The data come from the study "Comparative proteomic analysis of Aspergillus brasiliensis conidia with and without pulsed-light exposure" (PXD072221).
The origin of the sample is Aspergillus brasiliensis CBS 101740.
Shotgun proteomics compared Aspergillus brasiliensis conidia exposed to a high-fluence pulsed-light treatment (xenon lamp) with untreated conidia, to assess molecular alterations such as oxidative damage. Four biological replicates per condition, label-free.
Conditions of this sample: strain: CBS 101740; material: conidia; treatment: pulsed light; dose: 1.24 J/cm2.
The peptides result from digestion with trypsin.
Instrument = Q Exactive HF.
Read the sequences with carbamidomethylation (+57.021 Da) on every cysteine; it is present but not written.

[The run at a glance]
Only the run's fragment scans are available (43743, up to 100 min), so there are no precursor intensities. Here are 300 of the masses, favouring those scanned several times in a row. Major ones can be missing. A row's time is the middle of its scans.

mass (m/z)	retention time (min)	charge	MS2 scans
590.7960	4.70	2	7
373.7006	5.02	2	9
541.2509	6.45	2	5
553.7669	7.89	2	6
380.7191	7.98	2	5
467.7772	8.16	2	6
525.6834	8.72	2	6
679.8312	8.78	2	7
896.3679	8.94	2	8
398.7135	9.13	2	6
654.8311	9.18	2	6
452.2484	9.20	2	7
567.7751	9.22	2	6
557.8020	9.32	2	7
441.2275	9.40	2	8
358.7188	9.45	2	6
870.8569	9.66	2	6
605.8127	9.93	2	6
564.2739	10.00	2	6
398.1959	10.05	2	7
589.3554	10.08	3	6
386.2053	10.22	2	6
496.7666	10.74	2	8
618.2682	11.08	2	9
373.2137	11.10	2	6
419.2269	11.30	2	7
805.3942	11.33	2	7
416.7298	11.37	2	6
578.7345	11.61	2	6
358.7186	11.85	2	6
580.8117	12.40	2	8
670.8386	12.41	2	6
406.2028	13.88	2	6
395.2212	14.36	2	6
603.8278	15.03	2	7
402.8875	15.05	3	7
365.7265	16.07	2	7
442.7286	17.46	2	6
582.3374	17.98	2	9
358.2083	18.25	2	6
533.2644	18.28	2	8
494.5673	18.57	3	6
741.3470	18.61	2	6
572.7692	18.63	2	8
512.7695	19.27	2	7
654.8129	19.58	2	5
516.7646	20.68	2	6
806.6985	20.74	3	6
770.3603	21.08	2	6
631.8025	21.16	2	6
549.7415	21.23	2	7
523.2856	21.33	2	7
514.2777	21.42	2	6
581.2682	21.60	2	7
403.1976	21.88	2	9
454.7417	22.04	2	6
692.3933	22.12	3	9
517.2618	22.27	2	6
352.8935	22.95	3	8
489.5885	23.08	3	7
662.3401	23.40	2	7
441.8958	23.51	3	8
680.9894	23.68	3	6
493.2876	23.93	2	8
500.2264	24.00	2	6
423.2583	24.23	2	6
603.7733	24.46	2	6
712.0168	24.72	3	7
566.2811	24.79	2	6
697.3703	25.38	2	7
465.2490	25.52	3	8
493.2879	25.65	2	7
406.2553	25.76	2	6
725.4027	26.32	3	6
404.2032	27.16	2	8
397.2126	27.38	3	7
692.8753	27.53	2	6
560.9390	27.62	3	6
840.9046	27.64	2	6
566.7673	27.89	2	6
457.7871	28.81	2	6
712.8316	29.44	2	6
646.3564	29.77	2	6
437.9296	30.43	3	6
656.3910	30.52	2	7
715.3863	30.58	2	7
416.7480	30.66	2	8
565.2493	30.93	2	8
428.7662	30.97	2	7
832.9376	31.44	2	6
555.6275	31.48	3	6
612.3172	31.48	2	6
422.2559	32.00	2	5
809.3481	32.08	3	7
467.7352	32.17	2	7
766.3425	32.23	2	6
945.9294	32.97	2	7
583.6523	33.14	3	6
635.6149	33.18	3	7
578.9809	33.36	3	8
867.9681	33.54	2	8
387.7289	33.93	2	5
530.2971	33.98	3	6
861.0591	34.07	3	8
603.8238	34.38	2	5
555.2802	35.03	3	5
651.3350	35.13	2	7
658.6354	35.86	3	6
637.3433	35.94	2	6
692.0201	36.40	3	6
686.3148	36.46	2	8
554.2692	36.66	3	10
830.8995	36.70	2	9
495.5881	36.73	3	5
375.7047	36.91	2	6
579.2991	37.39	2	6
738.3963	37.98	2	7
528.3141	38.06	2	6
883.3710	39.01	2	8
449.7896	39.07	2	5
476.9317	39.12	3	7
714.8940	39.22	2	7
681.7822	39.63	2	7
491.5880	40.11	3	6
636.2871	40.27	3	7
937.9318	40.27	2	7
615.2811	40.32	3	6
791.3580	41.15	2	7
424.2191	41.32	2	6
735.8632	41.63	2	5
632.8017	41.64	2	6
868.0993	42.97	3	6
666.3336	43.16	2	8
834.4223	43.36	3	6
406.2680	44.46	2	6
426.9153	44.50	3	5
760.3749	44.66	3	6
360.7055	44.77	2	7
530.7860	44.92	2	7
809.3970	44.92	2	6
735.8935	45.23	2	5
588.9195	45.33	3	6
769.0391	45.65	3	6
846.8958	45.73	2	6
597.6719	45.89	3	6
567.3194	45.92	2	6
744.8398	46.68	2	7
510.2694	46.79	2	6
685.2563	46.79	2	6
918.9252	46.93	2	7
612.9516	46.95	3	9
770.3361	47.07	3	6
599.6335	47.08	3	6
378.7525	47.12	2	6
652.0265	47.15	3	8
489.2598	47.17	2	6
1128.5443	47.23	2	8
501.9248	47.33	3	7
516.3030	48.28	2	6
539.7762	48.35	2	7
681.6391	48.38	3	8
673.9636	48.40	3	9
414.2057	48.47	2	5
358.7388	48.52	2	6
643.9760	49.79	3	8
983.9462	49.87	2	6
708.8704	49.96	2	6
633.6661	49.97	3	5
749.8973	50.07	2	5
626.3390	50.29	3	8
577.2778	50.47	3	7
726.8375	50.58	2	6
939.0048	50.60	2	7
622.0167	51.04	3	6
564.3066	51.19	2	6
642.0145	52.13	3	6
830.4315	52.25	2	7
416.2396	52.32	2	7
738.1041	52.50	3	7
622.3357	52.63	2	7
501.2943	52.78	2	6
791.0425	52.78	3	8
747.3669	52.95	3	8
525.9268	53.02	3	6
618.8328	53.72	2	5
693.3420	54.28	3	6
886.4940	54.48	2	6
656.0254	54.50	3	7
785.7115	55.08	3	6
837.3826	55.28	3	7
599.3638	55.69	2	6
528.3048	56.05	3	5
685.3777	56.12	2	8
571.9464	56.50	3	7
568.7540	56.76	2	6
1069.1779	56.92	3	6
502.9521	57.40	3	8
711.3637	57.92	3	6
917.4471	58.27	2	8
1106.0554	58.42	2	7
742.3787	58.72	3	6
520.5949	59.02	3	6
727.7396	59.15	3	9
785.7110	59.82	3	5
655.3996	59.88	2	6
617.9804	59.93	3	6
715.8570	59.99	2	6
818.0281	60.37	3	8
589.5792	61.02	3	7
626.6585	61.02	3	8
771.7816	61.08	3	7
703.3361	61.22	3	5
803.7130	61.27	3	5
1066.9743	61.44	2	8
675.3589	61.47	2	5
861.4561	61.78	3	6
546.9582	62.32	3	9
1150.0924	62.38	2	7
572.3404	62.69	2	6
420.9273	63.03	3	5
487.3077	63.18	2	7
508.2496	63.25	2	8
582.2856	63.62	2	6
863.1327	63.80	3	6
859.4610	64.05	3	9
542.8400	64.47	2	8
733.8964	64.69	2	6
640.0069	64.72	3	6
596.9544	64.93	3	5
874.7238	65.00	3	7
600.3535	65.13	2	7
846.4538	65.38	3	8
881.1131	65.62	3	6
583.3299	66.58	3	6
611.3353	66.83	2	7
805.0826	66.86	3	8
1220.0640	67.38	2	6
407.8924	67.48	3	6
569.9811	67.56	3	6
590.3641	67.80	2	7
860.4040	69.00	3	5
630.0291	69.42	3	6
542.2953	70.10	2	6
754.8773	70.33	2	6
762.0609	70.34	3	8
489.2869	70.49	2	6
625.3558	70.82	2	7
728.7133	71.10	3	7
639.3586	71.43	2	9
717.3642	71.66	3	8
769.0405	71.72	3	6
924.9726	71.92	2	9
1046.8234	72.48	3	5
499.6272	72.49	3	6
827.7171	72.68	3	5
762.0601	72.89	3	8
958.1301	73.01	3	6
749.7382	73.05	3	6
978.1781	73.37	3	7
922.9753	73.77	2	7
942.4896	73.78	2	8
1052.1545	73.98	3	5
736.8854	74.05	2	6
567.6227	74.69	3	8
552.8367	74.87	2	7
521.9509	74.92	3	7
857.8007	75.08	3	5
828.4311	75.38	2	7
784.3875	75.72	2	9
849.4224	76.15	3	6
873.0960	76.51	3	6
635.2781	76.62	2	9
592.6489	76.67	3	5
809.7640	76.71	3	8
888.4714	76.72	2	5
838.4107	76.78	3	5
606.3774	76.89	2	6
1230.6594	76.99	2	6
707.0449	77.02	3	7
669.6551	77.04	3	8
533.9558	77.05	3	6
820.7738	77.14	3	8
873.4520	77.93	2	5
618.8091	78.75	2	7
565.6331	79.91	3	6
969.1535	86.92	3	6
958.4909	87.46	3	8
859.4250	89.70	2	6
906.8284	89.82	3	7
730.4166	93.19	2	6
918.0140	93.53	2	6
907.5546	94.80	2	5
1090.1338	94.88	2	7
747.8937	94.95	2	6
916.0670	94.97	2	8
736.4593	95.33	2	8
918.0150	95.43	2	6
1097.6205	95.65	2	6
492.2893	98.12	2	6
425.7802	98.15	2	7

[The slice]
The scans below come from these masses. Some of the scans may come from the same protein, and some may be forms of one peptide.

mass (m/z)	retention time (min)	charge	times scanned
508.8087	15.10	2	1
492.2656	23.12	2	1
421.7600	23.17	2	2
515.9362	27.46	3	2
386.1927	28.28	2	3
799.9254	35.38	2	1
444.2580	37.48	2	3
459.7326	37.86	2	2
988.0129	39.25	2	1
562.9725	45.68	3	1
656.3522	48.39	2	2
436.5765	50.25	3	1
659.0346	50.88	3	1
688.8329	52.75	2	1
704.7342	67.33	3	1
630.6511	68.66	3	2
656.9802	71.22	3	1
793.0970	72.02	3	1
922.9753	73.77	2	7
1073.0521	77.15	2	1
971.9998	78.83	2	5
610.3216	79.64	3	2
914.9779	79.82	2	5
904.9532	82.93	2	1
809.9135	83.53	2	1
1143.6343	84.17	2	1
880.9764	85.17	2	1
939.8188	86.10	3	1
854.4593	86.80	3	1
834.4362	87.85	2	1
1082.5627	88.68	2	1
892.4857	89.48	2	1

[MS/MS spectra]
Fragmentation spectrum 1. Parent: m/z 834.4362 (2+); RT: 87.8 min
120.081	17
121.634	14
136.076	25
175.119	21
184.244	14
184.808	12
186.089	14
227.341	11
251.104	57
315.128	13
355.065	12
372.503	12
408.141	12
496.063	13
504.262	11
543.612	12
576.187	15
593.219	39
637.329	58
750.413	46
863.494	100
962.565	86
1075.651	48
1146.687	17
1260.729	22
Peptide: DYENALVLLGELYR (0.99)
Protein: DM2 domain-containing protein (ASPBRDRAFT_155725, A0A1L9UG55)
Assigned peaks: 863.49 y7 | 962.57 y8 | 637.33 y5 | 251.10 a2 | 1075.65 y9 | 750.41 y6 | 593.22 b5 | 136.08 immonium Y | 1260.73 y11 | 175.12 y1 | 1146.69 y10 | 576.19 b5-NH3 | 186.09 internal-NA | 315.13 internal-ENA | 408.14 b3

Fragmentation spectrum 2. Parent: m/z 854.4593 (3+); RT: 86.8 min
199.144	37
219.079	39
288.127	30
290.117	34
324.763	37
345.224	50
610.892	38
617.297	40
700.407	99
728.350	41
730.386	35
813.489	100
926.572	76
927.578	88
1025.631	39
Peptide: SLTLDVNSFSNDIVEILLQIGNR as its M+1 isotope (0.55); alternatively another sequence or form (0.45)
Protein: ADP-ribosylation factor GTPase-activating protein (ASPBRDRAFT_200658, A0A1L9U4P5), if the peptide is right
Assigned peaks: 813.49 y7 | 700.41 y6 | 927.58 y8 M+1 | 926.57 y8

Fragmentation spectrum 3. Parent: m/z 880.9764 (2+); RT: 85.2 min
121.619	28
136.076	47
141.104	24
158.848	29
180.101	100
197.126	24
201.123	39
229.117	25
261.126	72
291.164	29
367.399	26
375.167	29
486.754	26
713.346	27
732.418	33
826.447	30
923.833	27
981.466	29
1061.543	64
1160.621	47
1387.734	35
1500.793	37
Peptide: IM(+15.99)LNLVDDVTNLLGSK (0.90)
Protein: DM2 domain-containing protein (ASPBRDRAFT_155725, A0A1L9UG55)
Assigned peaks: 261.13 b2 | 1061.54 y10 | 1160.62 y11 | 1387.73 y13 | 732.42 y7 | 291.16 y3 | 375.17 internal-M(+15.99)LN | 197.13 b2-CH4SO

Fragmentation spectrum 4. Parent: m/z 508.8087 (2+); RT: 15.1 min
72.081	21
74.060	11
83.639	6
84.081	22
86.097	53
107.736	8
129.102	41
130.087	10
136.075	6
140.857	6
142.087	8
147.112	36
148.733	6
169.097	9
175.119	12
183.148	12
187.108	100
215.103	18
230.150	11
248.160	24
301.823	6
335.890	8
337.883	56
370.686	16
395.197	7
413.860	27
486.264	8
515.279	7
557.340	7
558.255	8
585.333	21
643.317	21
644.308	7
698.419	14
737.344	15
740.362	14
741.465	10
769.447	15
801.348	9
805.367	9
Peptide: RSEIVLATK (0.99)
Protein: NADP-dependent oxidoreductase domain-containing protein (ASPBRDRAFT_36649, A0A1L9V0E0)
Assigned peaks: 86.10 immonium L/I | 129.10 y1-H2O | 147.11 y1 | 248.16 y2 | 84.08 immonium K-NH3 | 72.08 immonium V | 585.33 b5 | 769.45 b7 | 698.42 b6 | 230.15 y2-H2O | 74.06 immonium T | 130.09 y1-NH3 | 486.26 b4 | 557.34 a5

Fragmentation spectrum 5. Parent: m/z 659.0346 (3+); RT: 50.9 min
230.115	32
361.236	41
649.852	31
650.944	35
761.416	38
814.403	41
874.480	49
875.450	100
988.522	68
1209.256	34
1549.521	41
Peptide: KVFVQGNTILNGDEVTLK (0.60); alternatively another sequence or form (0.40)
Protein: Dipeptidyl peptidase 3 (ASPBRDRAFT_44409, A0A1L9UIK4), if the peptide is right
Assigned peaks: 875.45 y8 | 988.52 y9 | 874.48 b8 | 761.42 y7 | 649.85 y12-H2O^2+

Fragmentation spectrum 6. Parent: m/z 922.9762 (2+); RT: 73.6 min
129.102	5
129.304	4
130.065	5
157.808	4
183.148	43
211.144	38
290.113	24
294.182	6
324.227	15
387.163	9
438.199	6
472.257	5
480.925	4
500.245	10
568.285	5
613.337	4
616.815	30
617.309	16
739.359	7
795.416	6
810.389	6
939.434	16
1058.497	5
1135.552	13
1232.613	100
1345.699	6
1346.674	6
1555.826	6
Peptide: SW(+15.99)PILPPQDTSLAEFK (0.40); alternatively another sequence or form (0.60)
Protein: Uncharacterized protein (ASPBRDRAFT_179032, A0A1L9UH85), if the peptide is right
Assigned peaks: 1232.61 y11 | 183.15 internal-PI-CO | 211.14 internal-PI | 616.82 y11^2+ | 290.11 b2 | 324.23 internal-PIL | 1135.55 y10 | 500.25 b4 | 387.16 b3 | 1345.70 y12 | 795.42 y7 | 294.18 y2 | 438.20 internal-PPQD | 1555.83 y14 | 568.29 y10^2+ | 129.10 y1-H2O | 472.26 a4 | 613.34 b5

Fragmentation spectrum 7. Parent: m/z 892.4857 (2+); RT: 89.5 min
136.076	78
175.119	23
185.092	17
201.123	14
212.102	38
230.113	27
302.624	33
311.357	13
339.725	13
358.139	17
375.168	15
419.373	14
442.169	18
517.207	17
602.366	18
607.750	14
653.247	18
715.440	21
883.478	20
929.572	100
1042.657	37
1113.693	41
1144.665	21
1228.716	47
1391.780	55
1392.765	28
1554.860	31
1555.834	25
Peptide: QTYYDALTLINSLLR (0.99)
Protein: DM2 domain-containing protein (ASPBRDRAFT_155725, A0A1L9UG55)
Assigned peaks: 929.57 y8 | 136.08 immonium Y | 1391.78 y12 | 1228.72 y11 | 1113.69 y10 | 212.10 b2-H2O | 1042.66 y9 | 1554.86 y13 | 230.11 b2 | 175.12 y1 | 715.44 y6 | 883.48 prec-H2O^2+ | 653.25 b5-H2O | 602.37 y5 | 375.17 b3-H2O | 201.12 internal-SL

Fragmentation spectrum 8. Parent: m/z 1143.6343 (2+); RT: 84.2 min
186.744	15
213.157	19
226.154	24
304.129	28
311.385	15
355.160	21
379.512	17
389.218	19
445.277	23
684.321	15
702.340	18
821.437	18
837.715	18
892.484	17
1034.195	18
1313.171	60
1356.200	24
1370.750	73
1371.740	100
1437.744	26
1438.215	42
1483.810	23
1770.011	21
Peptide: not identified

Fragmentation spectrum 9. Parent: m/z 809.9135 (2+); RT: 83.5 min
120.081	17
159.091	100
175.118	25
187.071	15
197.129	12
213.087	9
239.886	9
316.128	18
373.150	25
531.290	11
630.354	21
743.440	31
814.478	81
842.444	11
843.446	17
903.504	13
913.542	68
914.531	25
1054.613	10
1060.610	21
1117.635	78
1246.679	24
Peptide: GEWEGFVALVNLER (0.99)
Protein: Dipeptidyl peptidase 3 (ASPBRDRAFT_44409, A0A1L9UIK4)
Assigned peaks: 159.09 immonium W | 814.48 y7 | 1117.64 y10 | 913.54 y8 | 743.44 y6 | 175.12 y1 | 373.15 b3 | 1246.68 y11 | 630.35 y5 | 1060.61 y9 | 316.13 internal-EW | 120.08 immonium F | 187.07 b2 | 531.29 y4

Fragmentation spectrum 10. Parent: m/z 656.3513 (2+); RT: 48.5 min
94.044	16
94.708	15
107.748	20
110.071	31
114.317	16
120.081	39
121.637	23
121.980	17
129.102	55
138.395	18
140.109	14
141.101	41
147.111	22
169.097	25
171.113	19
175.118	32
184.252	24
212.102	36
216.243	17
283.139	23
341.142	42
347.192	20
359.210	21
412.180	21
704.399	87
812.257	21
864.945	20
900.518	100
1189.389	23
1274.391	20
Peptide: APNEPVPFIAEK (0.99)
Protein: Dipeptidyl peptidase 3 (ASPBRDRAFT_44409, A0A1L9UIK4)
Assigned peaks: 900.52 y8 | 704.40 y6 | 129.10 y1-H2O | 141.10 a2 | 120.08 immonium F | 212.10 internal-PN | 169.10 b2 | 283.14 b3 | 147.11 y1 | 412.18 b4 | 347.19 y3

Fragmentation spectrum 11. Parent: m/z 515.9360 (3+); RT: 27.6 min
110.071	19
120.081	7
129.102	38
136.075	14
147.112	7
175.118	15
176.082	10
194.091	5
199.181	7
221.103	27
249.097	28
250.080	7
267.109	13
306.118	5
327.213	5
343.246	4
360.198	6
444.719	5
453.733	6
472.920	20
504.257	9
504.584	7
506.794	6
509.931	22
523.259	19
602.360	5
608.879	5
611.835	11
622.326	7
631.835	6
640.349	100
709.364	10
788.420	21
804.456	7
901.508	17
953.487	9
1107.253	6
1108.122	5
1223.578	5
Peptide: EHGLRPFSVYQGR (0.99)
Protein: NADP-dependent oxidoreductase domain-containing protein (ASPBRDRAFT_36649, A0A1L9V0E0)
Assigned peaks: 640.35 y11^2+ | 249.10 b2-H2O | 509.93 prec-H2O^3+ | 472.92 y12^3+ | 523.26 y4 | 110.07 immonium H | 175.12 y1 | 136.08 immonium Y | 267.11 b2 | 611.84 y10^2+ | 709.36 y6 | 953.49 y8 | 120.08 immonium F | 622.33 y5 | 631.84 y11-NH3^2+ | 453.73 b8-H2O^2+ | 360.20 y3 | 327.21 internal-GLR | 306.12 b3-H2O

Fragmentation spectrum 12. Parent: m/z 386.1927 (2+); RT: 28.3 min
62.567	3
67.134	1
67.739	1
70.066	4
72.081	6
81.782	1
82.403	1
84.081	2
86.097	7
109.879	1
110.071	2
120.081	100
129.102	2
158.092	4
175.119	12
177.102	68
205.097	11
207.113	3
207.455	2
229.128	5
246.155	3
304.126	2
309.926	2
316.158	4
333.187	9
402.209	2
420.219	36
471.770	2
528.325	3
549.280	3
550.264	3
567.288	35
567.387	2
Peptide: GFFSSAR (0.99)
Protein: Uncharacterized protein (ASPBRDRAFT_123856, A0A1L9UM59)
Assigned peaks: 120.08 immonium F | 177.10 a2 | 420.22 y4 | 567.29 y5 | 175.12 y1 | 205.10 b2 | 333.19 y3 | 229.13 y2-NH3 | 158.09 y1-NH3 | 316.16 y3-NH3 | 549.28 y5-H2O | 550.26 y5-NH3 | 246.16 y2 | 402.21 y4-H2O

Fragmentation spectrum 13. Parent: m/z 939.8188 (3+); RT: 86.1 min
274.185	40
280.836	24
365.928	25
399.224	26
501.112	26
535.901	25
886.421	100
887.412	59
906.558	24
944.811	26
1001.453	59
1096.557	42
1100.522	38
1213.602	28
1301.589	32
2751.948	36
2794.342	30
Peptide: LLISSTSLVDNSVWSIVDPESPSDVR as its M+2 isotope (0.60); alternatively another sequence or form (0.40)
Protein: Dipeptidyl-peptidase V (ASPBRDRAFT_30023, A0A1L9UIV7), if the peptide is right
Assigned peaks: 886.42 y8 | 1001.45 y9 | 274.19 y2 | 1100.52 y10 | 1213.60 y11

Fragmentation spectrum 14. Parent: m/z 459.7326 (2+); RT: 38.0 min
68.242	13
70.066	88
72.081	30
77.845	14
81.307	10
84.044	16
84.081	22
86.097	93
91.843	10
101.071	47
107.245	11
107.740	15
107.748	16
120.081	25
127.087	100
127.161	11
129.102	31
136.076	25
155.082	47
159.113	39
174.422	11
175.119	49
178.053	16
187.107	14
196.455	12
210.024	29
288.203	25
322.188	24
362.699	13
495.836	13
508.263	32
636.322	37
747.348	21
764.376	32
Peptide: GPQQWFR (0.99)
Protein: Aquaporin (ASPBRDRAFT_115000, A0A1L9UZC7)
Assigned peaks: 127.09 a2 | 70.07 immonium P | 175.12 y1 | 155.08 b2 | 101.07 immonium Q | 636.32 y4 | 764.38 y5 | 508.26 y3 | 120.08 immonium F | 322.19 y2 | 747.35 y5-NH3 | 84.04 immonium Q-NH3

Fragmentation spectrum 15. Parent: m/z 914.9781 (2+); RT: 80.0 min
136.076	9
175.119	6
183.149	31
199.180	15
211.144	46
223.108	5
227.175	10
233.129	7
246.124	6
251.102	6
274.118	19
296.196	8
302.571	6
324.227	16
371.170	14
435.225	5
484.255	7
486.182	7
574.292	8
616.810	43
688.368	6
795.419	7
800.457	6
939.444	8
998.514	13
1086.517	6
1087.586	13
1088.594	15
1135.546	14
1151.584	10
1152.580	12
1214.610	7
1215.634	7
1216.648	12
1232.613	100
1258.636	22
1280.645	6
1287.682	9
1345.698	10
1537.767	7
Peptide: SWPILPPQDTSLAEFK (0.90)
Protein: Uncharacterized protein (ASPBRDRAFT_179032, A0A1L9UH85)
Assigned peaks: 1232.61 y11 | 211.14 internal-PI | 616.81 y11^2+ | 183.15 internal-PI-CO | 274.12 b2 | 324.23 internal-PIL | 199.18 internal-IL-CO | 371.17 b3 | 1345.70 y12 | 227.18 internal-IL | 484.26 b4 | 1214.61 y11-H2O | 795.42 y7 | 246.12 a2

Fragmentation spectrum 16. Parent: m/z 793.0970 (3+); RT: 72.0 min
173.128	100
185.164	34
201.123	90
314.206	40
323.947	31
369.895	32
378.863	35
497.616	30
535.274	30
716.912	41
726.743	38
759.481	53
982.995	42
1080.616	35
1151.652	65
Peptide: SILVDNTSDPALAASYPVFLRK (0.90)
Protein: Homoserine dehydrogenase (ASPBRDRAFT_38465, A0A1L9UWJ4)
Assigned peaks: 173.13 a2 | 201.12 b2 | 1151.65 y10 | 759.48 y6 | 983.00 y18^2+ | 716.91 y13^2+ | 314.21 b3 | 1080.62 y9

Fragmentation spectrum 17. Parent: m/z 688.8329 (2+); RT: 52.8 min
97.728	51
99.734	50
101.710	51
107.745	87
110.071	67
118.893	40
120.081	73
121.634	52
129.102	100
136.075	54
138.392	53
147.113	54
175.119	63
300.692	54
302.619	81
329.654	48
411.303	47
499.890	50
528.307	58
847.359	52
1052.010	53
Peptide: unidentified

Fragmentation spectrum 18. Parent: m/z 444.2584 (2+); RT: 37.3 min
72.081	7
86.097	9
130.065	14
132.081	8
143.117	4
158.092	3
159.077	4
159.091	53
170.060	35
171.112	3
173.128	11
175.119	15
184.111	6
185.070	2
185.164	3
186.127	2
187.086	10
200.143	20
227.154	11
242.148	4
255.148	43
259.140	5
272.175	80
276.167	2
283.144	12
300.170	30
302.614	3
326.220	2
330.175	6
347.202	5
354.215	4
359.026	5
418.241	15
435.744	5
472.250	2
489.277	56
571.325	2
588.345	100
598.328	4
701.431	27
Peptide: WLVAAATR (0.99)
Protein: Uncharacterized protein (ASPBRDRAFT_179032, A0A1L9UH85)
Assigned peaks: 588.35 y6 | 272.18 a2 | 489.28 y5 | 159.09 immonium W | 300.17 b2 | 701.43 y7 | 175.12 y1 | 418.24 y4 | 86.10 immonium L/I | 72.08 immonium V | 330.18 y3-NH3 | 259.14 y2-NH3 | 347.20 y3 | 435.74 prec-NH3^2+ | 242.15 internal-VAA | 143.12 internal-VA-CO | 158.09 y1-NH3 | 171.11 internal-VA | 571.33 y6-NH3 | 472.25 y5-NH3 | 276.17 y2

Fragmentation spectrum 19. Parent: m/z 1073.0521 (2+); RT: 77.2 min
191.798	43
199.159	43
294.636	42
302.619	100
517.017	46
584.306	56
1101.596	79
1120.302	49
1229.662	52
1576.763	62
Peptide: WNPAVFAEQGYVVVTPNPR as its M+1 isotope (0.60); alternatively another sequence or form (0.40)
Protein: Dipeptidyl-peptidase V (ASPBRDRAFT_30023, A0A1L9UIV7), if the peptide is right
Assigned peaks: 1101.60 y10 | 584.31 y5 | 1229.66 y11

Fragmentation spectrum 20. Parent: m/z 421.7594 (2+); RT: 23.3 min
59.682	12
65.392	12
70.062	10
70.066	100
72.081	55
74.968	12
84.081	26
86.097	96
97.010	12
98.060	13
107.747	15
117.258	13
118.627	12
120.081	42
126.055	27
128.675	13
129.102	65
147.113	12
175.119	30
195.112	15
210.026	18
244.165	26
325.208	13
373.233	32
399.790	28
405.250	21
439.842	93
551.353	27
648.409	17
Peptide: PPPPPLPK (0.99)
Protein: NADP-dependent oxidoreductase domain-containing protein (ASPBRDRAFT_36649, A0A1L9V0E0)
Assigned peaks: 70.07 immonium P | 86.10 immonium L/I | 129.10 y1-H2O | 373.23 y7^2+ | 551.35 y5 | 84.08 immonium K-NH3 | 244.17 y2 | 405.25 internal-PPPL | 648.41 y6 | 195.11 b2 | 147.11 y1

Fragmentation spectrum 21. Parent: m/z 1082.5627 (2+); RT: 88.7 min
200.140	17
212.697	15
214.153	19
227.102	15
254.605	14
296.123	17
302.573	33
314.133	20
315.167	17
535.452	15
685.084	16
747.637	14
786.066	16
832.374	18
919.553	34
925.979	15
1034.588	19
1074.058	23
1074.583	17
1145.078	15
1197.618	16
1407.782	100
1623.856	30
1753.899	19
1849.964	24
Peptide: QVSPESEPIYDLILELYR (0.90)
Protein: Dipeptidyl peptidase 3 (ASPBRDRAFT_44409, A0A1L9UIK4)
Assigned peaks: 1407.78 y11 | 919.55 y7 | 1623.86 y13 | 1849.96 y15 | 1074.06 prec-NH3^2+ | 314.13 internal-SPE | 1034.59 y8 | 200.14 a2 | 296.12 internal-SPE-H2O | 315.17 b3 | 227.10 internal-PE

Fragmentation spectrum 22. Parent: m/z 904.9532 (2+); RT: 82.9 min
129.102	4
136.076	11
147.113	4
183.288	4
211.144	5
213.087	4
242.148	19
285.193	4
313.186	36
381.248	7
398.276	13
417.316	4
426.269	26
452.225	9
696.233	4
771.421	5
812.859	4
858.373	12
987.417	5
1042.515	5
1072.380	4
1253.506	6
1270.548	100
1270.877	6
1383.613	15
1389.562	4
Peptide: GLAAIIPWEGFSDYNR (0.90)
Protein: Xaa-Pro dipeptidyl-peptidase C-terminal domain-containing protein (ASPBRDRAFT_39116, A0A1L9UYB3)
Assigned peaks: 1270.55 y10 | 313.19 b4 | 426.27 b5 | 242.15 b3 | 398.28 a5 | 858.37 y7 | 136.08 immonium Y | 452.23 y3 | 1253.51 y10-NH3 | 211.14 internal-IP | 987.42 y8 | 285.19 a4

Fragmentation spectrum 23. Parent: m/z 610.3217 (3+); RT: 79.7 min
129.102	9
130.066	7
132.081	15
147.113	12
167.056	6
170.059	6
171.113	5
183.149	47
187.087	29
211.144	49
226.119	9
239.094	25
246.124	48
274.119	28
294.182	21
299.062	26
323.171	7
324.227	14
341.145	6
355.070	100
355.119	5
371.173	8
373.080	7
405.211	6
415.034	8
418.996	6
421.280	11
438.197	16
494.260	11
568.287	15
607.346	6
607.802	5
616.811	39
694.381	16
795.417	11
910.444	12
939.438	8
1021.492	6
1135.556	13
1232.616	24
Same neutral mass as scan 15, at another charge and at about the same time. The peaks in common include scan 15's b2, b3, y7, y11 and y11^2+.
Peptide: SWPILPPQDTSLAEFK (0.98)
Protein: Uncharacterized protein (ASPBRDRAFT_179032, A0A1L9UH85)
Assigned peaks: 246.12 a2 | 616.81 y11^2+ | 274.12 b2 | 1232.62 y11 | 294.18 y2 | 438.20 internal-PPQD | 694.38 b6 | 568.29 y10^2+ | 324.23 internal-PIL | 147.11 y1 | 910.44 y8 | 421.28 internal-PILP | 795.42 y7 | 494.26 y4 | 129.10 y1-H2O | 371.17 b3 | 323.17 internal-PPQ | 607.35 y5 | 1021.49 y9-NH3 | 341.15 internal-PQD | 405.21 y3-H2O | 607.80 y11-H2O^2+

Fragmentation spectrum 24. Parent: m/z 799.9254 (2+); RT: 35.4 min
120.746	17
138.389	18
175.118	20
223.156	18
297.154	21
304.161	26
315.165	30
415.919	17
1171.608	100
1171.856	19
Peptide: INSLPEDAVIKDER (0.90)
Protein: RCC1-like domain-containing protein (ASPBRDRAFT_112243, A0A1L9UYM6)
Assigned peaks: 1171.61 y10 | 315.17 b3 | 304.16 y2 | 297.15 b3-H2O | 175.12 y1

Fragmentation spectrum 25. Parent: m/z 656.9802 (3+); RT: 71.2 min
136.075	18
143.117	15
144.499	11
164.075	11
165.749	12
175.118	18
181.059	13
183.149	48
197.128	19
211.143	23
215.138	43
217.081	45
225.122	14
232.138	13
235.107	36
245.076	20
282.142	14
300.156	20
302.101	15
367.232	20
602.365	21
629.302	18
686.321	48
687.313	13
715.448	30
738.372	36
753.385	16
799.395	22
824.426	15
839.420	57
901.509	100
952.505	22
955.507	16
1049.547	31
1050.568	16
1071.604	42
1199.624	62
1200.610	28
Peptide: DEGM(+15.99)AIHPFGVLGSGYFR (0.90)
Protein: NADP-dependent oxidoreductase domain-containing protein (ASPBRDRAFT_36649, A0A1L9V0E0)
Assigned peaks: 1199.62 y11 | 686.32 y6 | 217.08 a2 | 799.40 y7 | 245.08 b2 | 175.12 y1 | 136.08 immonium Y | 629.30 y5 | 955.51 y9 | 302.10 b3
Likely co-fragmented peptide: EIGIGEIATVVGR, charge 2, m/z 657.37; its peaks: 232.14 y2 | 300.16 b3 | 602.37 y6 | 715.45 y7 | 901.51 y9

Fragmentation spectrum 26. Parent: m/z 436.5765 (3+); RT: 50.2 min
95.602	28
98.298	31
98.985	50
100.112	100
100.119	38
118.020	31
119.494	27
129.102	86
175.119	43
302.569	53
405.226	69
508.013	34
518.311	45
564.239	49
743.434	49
Peptide: YRDELLIVMR (0.90)
Protein: Phospho-2-dehydro-3-deoxyheptonate aldolase (ASPBRDRAFT_465038, A0A1L9UT10)
Assigned peaks: 405.23 y3 | 564.24 b4 | 518.31 y4 | 175.12 y1

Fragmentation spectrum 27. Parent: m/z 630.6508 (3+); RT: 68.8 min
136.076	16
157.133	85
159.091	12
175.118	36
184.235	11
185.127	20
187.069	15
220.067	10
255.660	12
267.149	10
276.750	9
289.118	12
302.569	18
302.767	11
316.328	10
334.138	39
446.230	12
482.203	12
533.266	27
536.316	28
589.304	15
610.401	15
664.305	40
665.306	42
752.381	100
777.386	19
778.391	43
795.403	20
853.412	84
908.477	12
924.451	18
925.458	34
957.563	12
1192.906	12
Peptide: ALSDYRFELGSDTFIR (0.90)
Protein: DM2 domain-containing protein (ASPBRDRAFT_155725, A0A1L9UG55)
Assigned peaks: 752.38 y12^2+ | 157.13 a2 | 853.41 b7 | 175.12 y1 | 536.32 y4 | 185.13 b2 | 795.40 y7 | 777.39 y7-H2O | 136.08 immonium Y | 446.23 y8-NH3^2+ | 908.48 y8

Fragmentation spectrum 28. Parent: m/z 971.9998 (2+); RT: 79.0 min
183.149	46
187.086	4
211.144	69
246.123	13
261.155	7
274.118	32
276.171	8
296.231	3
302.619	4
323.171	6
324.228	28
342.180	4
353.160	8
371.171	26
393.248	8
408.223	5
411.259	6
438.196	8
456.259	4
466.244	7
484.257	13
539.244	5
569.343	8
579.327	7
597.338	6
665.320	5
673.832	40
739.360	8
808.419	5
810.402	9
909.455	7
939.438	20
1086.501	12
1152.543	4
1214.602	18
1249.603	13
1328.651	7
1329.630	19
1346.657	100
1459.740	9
Compared with scan 23, this peptide measures about 114.04 Da heavier. The peaks in common include that scan's b2 and b3. Shifted by that mass, divided by the ion's charge: scan 23's y1 to 261.16 (y2 here), y2 to 408.22 (y3 here), y11 to 1346.66 (y12 here), y11^2+ to 673.83 (y12^2+ here).
Peptide: SWPILPPQDTSLAEFKN (0.99)
Protein: Uncharacterized protein (ASPBRDRAFT_179032, A0A1L9UH85)
Assigned peaks: 1346.66 y12 | 211.14 internal-PI | 183.15 internal-PI-CO | 673.83 y12^2+ | 274.12 b2 | 324.23 internal-PIL | 371.17 b3 | 1329.63 y12-NH3 | 484.26 b4 | 1249.60 y11 | 246.12 a2 | 1459.74 y13 | 438.20 internal-PPQD | 569.34 a5 | 276.17 internal-FK | 353.16 b3-H2O | 1328.65 y12-H2O | 466.24 b4-H2O | 261.16 y2 | 579.33 b5-H2O | 597.34 b5 | 323.17 internal-PPQ | 665.32 y12-NH3^2+ | 408.22 y3 | 539.24 internal-PPQDT | 808.42 y7 | 456.26 a4 | 1152.54 y10

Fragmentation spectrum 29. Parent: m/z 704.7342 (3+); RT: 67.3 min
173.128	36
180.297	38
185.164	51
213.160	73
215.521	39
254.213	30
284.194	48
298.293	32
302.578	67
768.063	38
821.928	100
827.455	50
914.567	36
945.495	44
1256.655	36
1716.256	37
Peptide: VLALAPTLSGELEAEKAELR as its M+2 isotope (0.60); alternatively another sequence or form (0.40)
Protein: hydroxyacid-oxoacid transhydrogenase (ASPBRDRAFT_36950, A0A1L9V163), if the peptide is right
Assigned peaks: 821.93 y15^2+ | 213.16 b2 | 185.16 a2 | 284.19 b3 | 945.50 y8

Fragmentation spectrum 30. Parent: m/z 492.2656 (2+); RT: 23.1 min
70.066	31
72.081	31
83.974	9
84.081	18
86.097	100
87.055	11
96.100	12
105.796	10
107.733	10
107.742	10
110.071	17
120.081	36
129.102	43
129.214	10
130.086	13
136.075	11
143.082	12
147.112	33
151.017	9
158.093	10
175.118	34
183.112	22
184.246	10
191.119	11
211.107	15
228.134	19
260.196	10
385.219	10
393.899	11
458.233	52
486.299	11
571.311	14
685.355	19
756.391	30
Peptide: LNANLPADR (0.99)
Protein: RCC1-like domain-containing protein (ASPBRDRAFT_112243, A0A1L9UYM6)
Assigned peaks: 86.10 immonium L/I | 458.23 y4 | 175.12 y1 | 70.07 immonium P | 756.39 y7 | 685.36 y6 | 228.13 b2 | 211.11 b2-NH3 | 571.31 y5 | 87.06 immonium N | 158.09 y1-NH3

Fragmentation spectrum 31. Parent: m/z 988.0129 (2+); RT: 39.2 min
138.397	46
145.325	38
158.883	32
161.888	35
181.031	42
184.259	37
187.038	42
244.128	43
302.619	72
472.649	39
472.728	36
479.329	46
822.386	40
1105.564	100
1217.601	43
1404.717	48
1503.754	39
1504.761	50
Peptide: TAAEVVGIEPQPEEGIAHK (0.60); alternatively another sequence or form (0.40)
Protein: Lysine--tRNA ligase (ASPBRDRAFT_36867, A0A1L9V152), if the peptide is right
Assigned peaks: 1105.56 y10 | 1504.76 y14 M+1 | 1404.72 y13 | 244.13 b3 | 1217.60 y11-NH3 | 1503.75 y14

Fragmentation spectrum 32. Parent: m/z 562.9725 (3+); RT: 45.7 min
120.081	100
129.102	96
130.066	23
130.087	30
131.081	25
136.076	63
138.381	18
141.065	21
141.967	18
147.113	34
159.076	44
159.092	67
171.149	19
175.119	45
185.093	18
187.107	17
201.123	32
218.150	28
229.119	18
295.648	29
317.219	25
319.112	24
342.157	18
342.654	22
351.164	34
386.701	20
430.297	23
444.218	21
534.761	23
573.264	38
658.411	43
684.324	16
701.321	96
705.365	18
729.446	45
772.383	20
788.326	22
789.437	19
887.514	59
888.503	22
Peptide: TGREEQVSAALDIVAK (0.99)
Protein: NADP-dependent oxidoreductase domain-containing protein (ASPBRDRAFT_36649, A0A1L9V0E0)
Assigned peaks: 129.10 y1-H2O | 701.32 b6 | 887.51 y9 | 729.45 y7 | 159.08 b2 | 658.41 y6 | 573.26 b5 | 147.11 y1 | 351.16 b6^2+ | 201.12 y2-NH3 | 130.09 y1-NH3 | 218.15 y2 | 131.08 a2 | 317.22 y3 | 430.30 y4 | 342.65 b6-NH3^2+ | 444.22 b4 | 141.07 b2-H2O | 342.16 b6-H2O^2+ | 229.12 internal-LD | 187.11 internal-VS

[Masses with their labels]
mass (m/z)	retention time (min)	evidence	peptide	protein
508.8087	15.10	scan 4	RSEIVLATK	NADP-dependent oxidoreductase domain-containing protein (A0A1L9V0E0)
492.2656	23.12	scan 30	LNANLPADR	RCC1-like domain-containing protein (A0A1L9UYM6)
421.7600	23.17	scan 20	PPPPPLPK	NADP-dependent oxidoreductase domain-containing protein (A0A1L9V0E0)
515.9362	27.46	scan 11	EHGLRPFSVYQGR	NADP-dependent oxidoreductase domain-containing protein (A0A1L9V0E0)
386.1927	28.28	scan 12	GFFSSAR	Uncharacterized protein (A0A1L9UM59)
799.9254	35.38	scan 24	INSLPEDAVIKDER	RCC1-like domain-containing protein (A0A1L9UYM6)
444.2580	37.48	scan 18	WLVAAATR	Uncharacterized protein (A0A1L9UH85)
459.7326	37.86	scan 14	GPQQWFR	Aquaporin (A0A1L9UZC7)
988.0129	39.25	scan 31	TAAEVVGIEPQPEEGIAHK (uncertain)	Lysine--tRNA ligase (A0A1L9V152), if the peptide is right
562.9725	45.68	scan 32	TGREEQVSAALDIVAK	NADP-dependent oxidoreductase domain-containing protein (A0A1L9V0E0)
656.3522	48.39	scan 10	APNEPVPFIAEK	Dipeptidyl peptidase 3 (A0A1L9UIK4)
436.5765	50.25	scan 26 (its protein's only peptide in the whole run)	YRDELLIVMR	Phospho-2-dehydro-3-deoxyheptonate aldolase (A0A1L9UT10) (rests on one peptide)
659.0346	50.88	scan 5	KVFVQGNTILNGDEVTLK (uncertain)	Dipeptidyl peptidase 3 (A0A1L9UIK4), if the peptide is right
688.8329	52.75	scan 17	unlabelled	-
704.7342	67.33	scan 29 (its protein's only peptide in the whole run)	VLALAPTLSGELEAEKAELR as its M+2 isotope (uncertain)	hydroxyacid-oxoacid transhydrogenase (A0A1L9V163), if the peptide is right (rests on one peptide)
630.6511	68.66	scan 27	ALSDYRFELGSDTFIR	DM2 domain-containing protein (A0A1L9UG55)
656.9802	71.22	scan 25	DEGM(+15.99)AIHPFGVLGSGYFR	NADP-dependent oxidoreductase domain-containing protein (A0A1L9V0E0)
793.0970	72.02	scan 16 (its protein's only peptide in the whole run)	SILVDNTSDPALAASYPVFLRK	Homoserine dehydrogenase (A0A1L9UWJ4) (rests on one peptide)
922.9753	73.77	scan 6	SW(+15.99)PILPPQDTSLAEFK (only a guess)	Uncharacterized protein (A0A1L9UH85), if the peptide is right
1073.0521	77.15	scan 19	WNPAVFAEQGYVVVTPNPR as its M+1 isotope (uncertain)	Dipeptidyl-peptidase V (A0A1L9UIV7), if the peptide is right
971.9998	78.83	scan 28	SWPILPPQDTSLAEFKN	Uncharacterized protein (A0A1L9UH85)
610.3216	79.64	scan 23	SWPILPPQDTSLAEFK	Uncharacterized protein (A0A1L9UH85)
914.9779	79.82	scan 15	SWPILPPQDTSLAEFK	Uncharacterized protein (A0A1L9UH85)
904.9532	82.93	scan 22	GLAAIIPWEGFSDYNR	Xaa-Pro dipeptidyl-peptidase C-terminal domain-containing protein (A0A1L9UYB3)
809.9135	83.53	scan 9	GEWEGFVALVNLER	Dipeptidyl peptidase 3 (A0A1L9UIK4)
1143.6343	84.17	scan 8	unlabelled	-
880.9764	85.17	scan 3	IM(+15.99)LNLVDDVTNLLGSK	DM2 domain-containing protein (A0A1L9UG55)
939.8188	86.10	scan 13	LLISSTSLVDNSVWSIVDPESPSDVR as its M+2 isotope (uncertain)	Dipeptidyl-peptidase V (A0A1L9UIV7), if the peptide is right
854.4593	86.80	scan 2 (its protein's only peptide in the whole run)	SLTLDVNSFSNDIVEILLQIGNR as its M+1 isotope (uncertain)	ADP-ribosylation factor GTPase-activating protein (A0A1L9U4P5), if the peptide is right (rests on one peptide)
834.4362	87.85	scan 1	DYENALVLLGELYR	DM2 domain-containing protein (A0A1L9UG55)
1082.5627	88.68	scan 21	QVSPESEPIYDLILELYR	Dipeptidyl peptidase 3 (A0A1L9UIK4)
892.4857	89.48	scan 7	QTYYDALTLINSLLR	DM2 domain-containing protein (A0A1L9UG55)

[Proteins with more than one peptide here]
- Scans 1, 3, 7 and 27: 4 peptides of DM2 domain-containing protein (ASPBRDRAFT_155725, A0A1L9UG55). These scans cover residues 46-59, 142-156, 260-275 and 306-321 of its 986 residues.
- Scans 4, 11, 20, 25 and 32: 5 peptides of NADP-dependent oxidoreductase domain-containing protein (ASPBRDRAFT_36649, A0A1L9V0E0). These scans cover residues 2-9, 92-100, 192-204, 222-239 and 257-272 of its 374 residues.
- Scans 9, 10 and 21: 3 peptides of Dipeptidyl peptidase 3 (ASPBRDRAFT_44409, A0A1L9UIK4). These scans cover residues 55-72, 328-341 and 419-430 of its 707 residues. Scan 5 may belong here too.
- Scans 15, 18, 23 and 28: 3 peptides of Uncharacterized protein (ASPBRDRAFT_179032, A0A1L9UH85). These scans cover residues 35-42 and 124-140 of its 141 residues. Scan 6 may belong here too.
- Scans 24 and 30: 2 peptides of RCC1-like domain-containing protein (ASPBRDRAFT_112243, A0A1L9UYM6). These scans cover residues 175-183 and 465-478 of its 566 residues.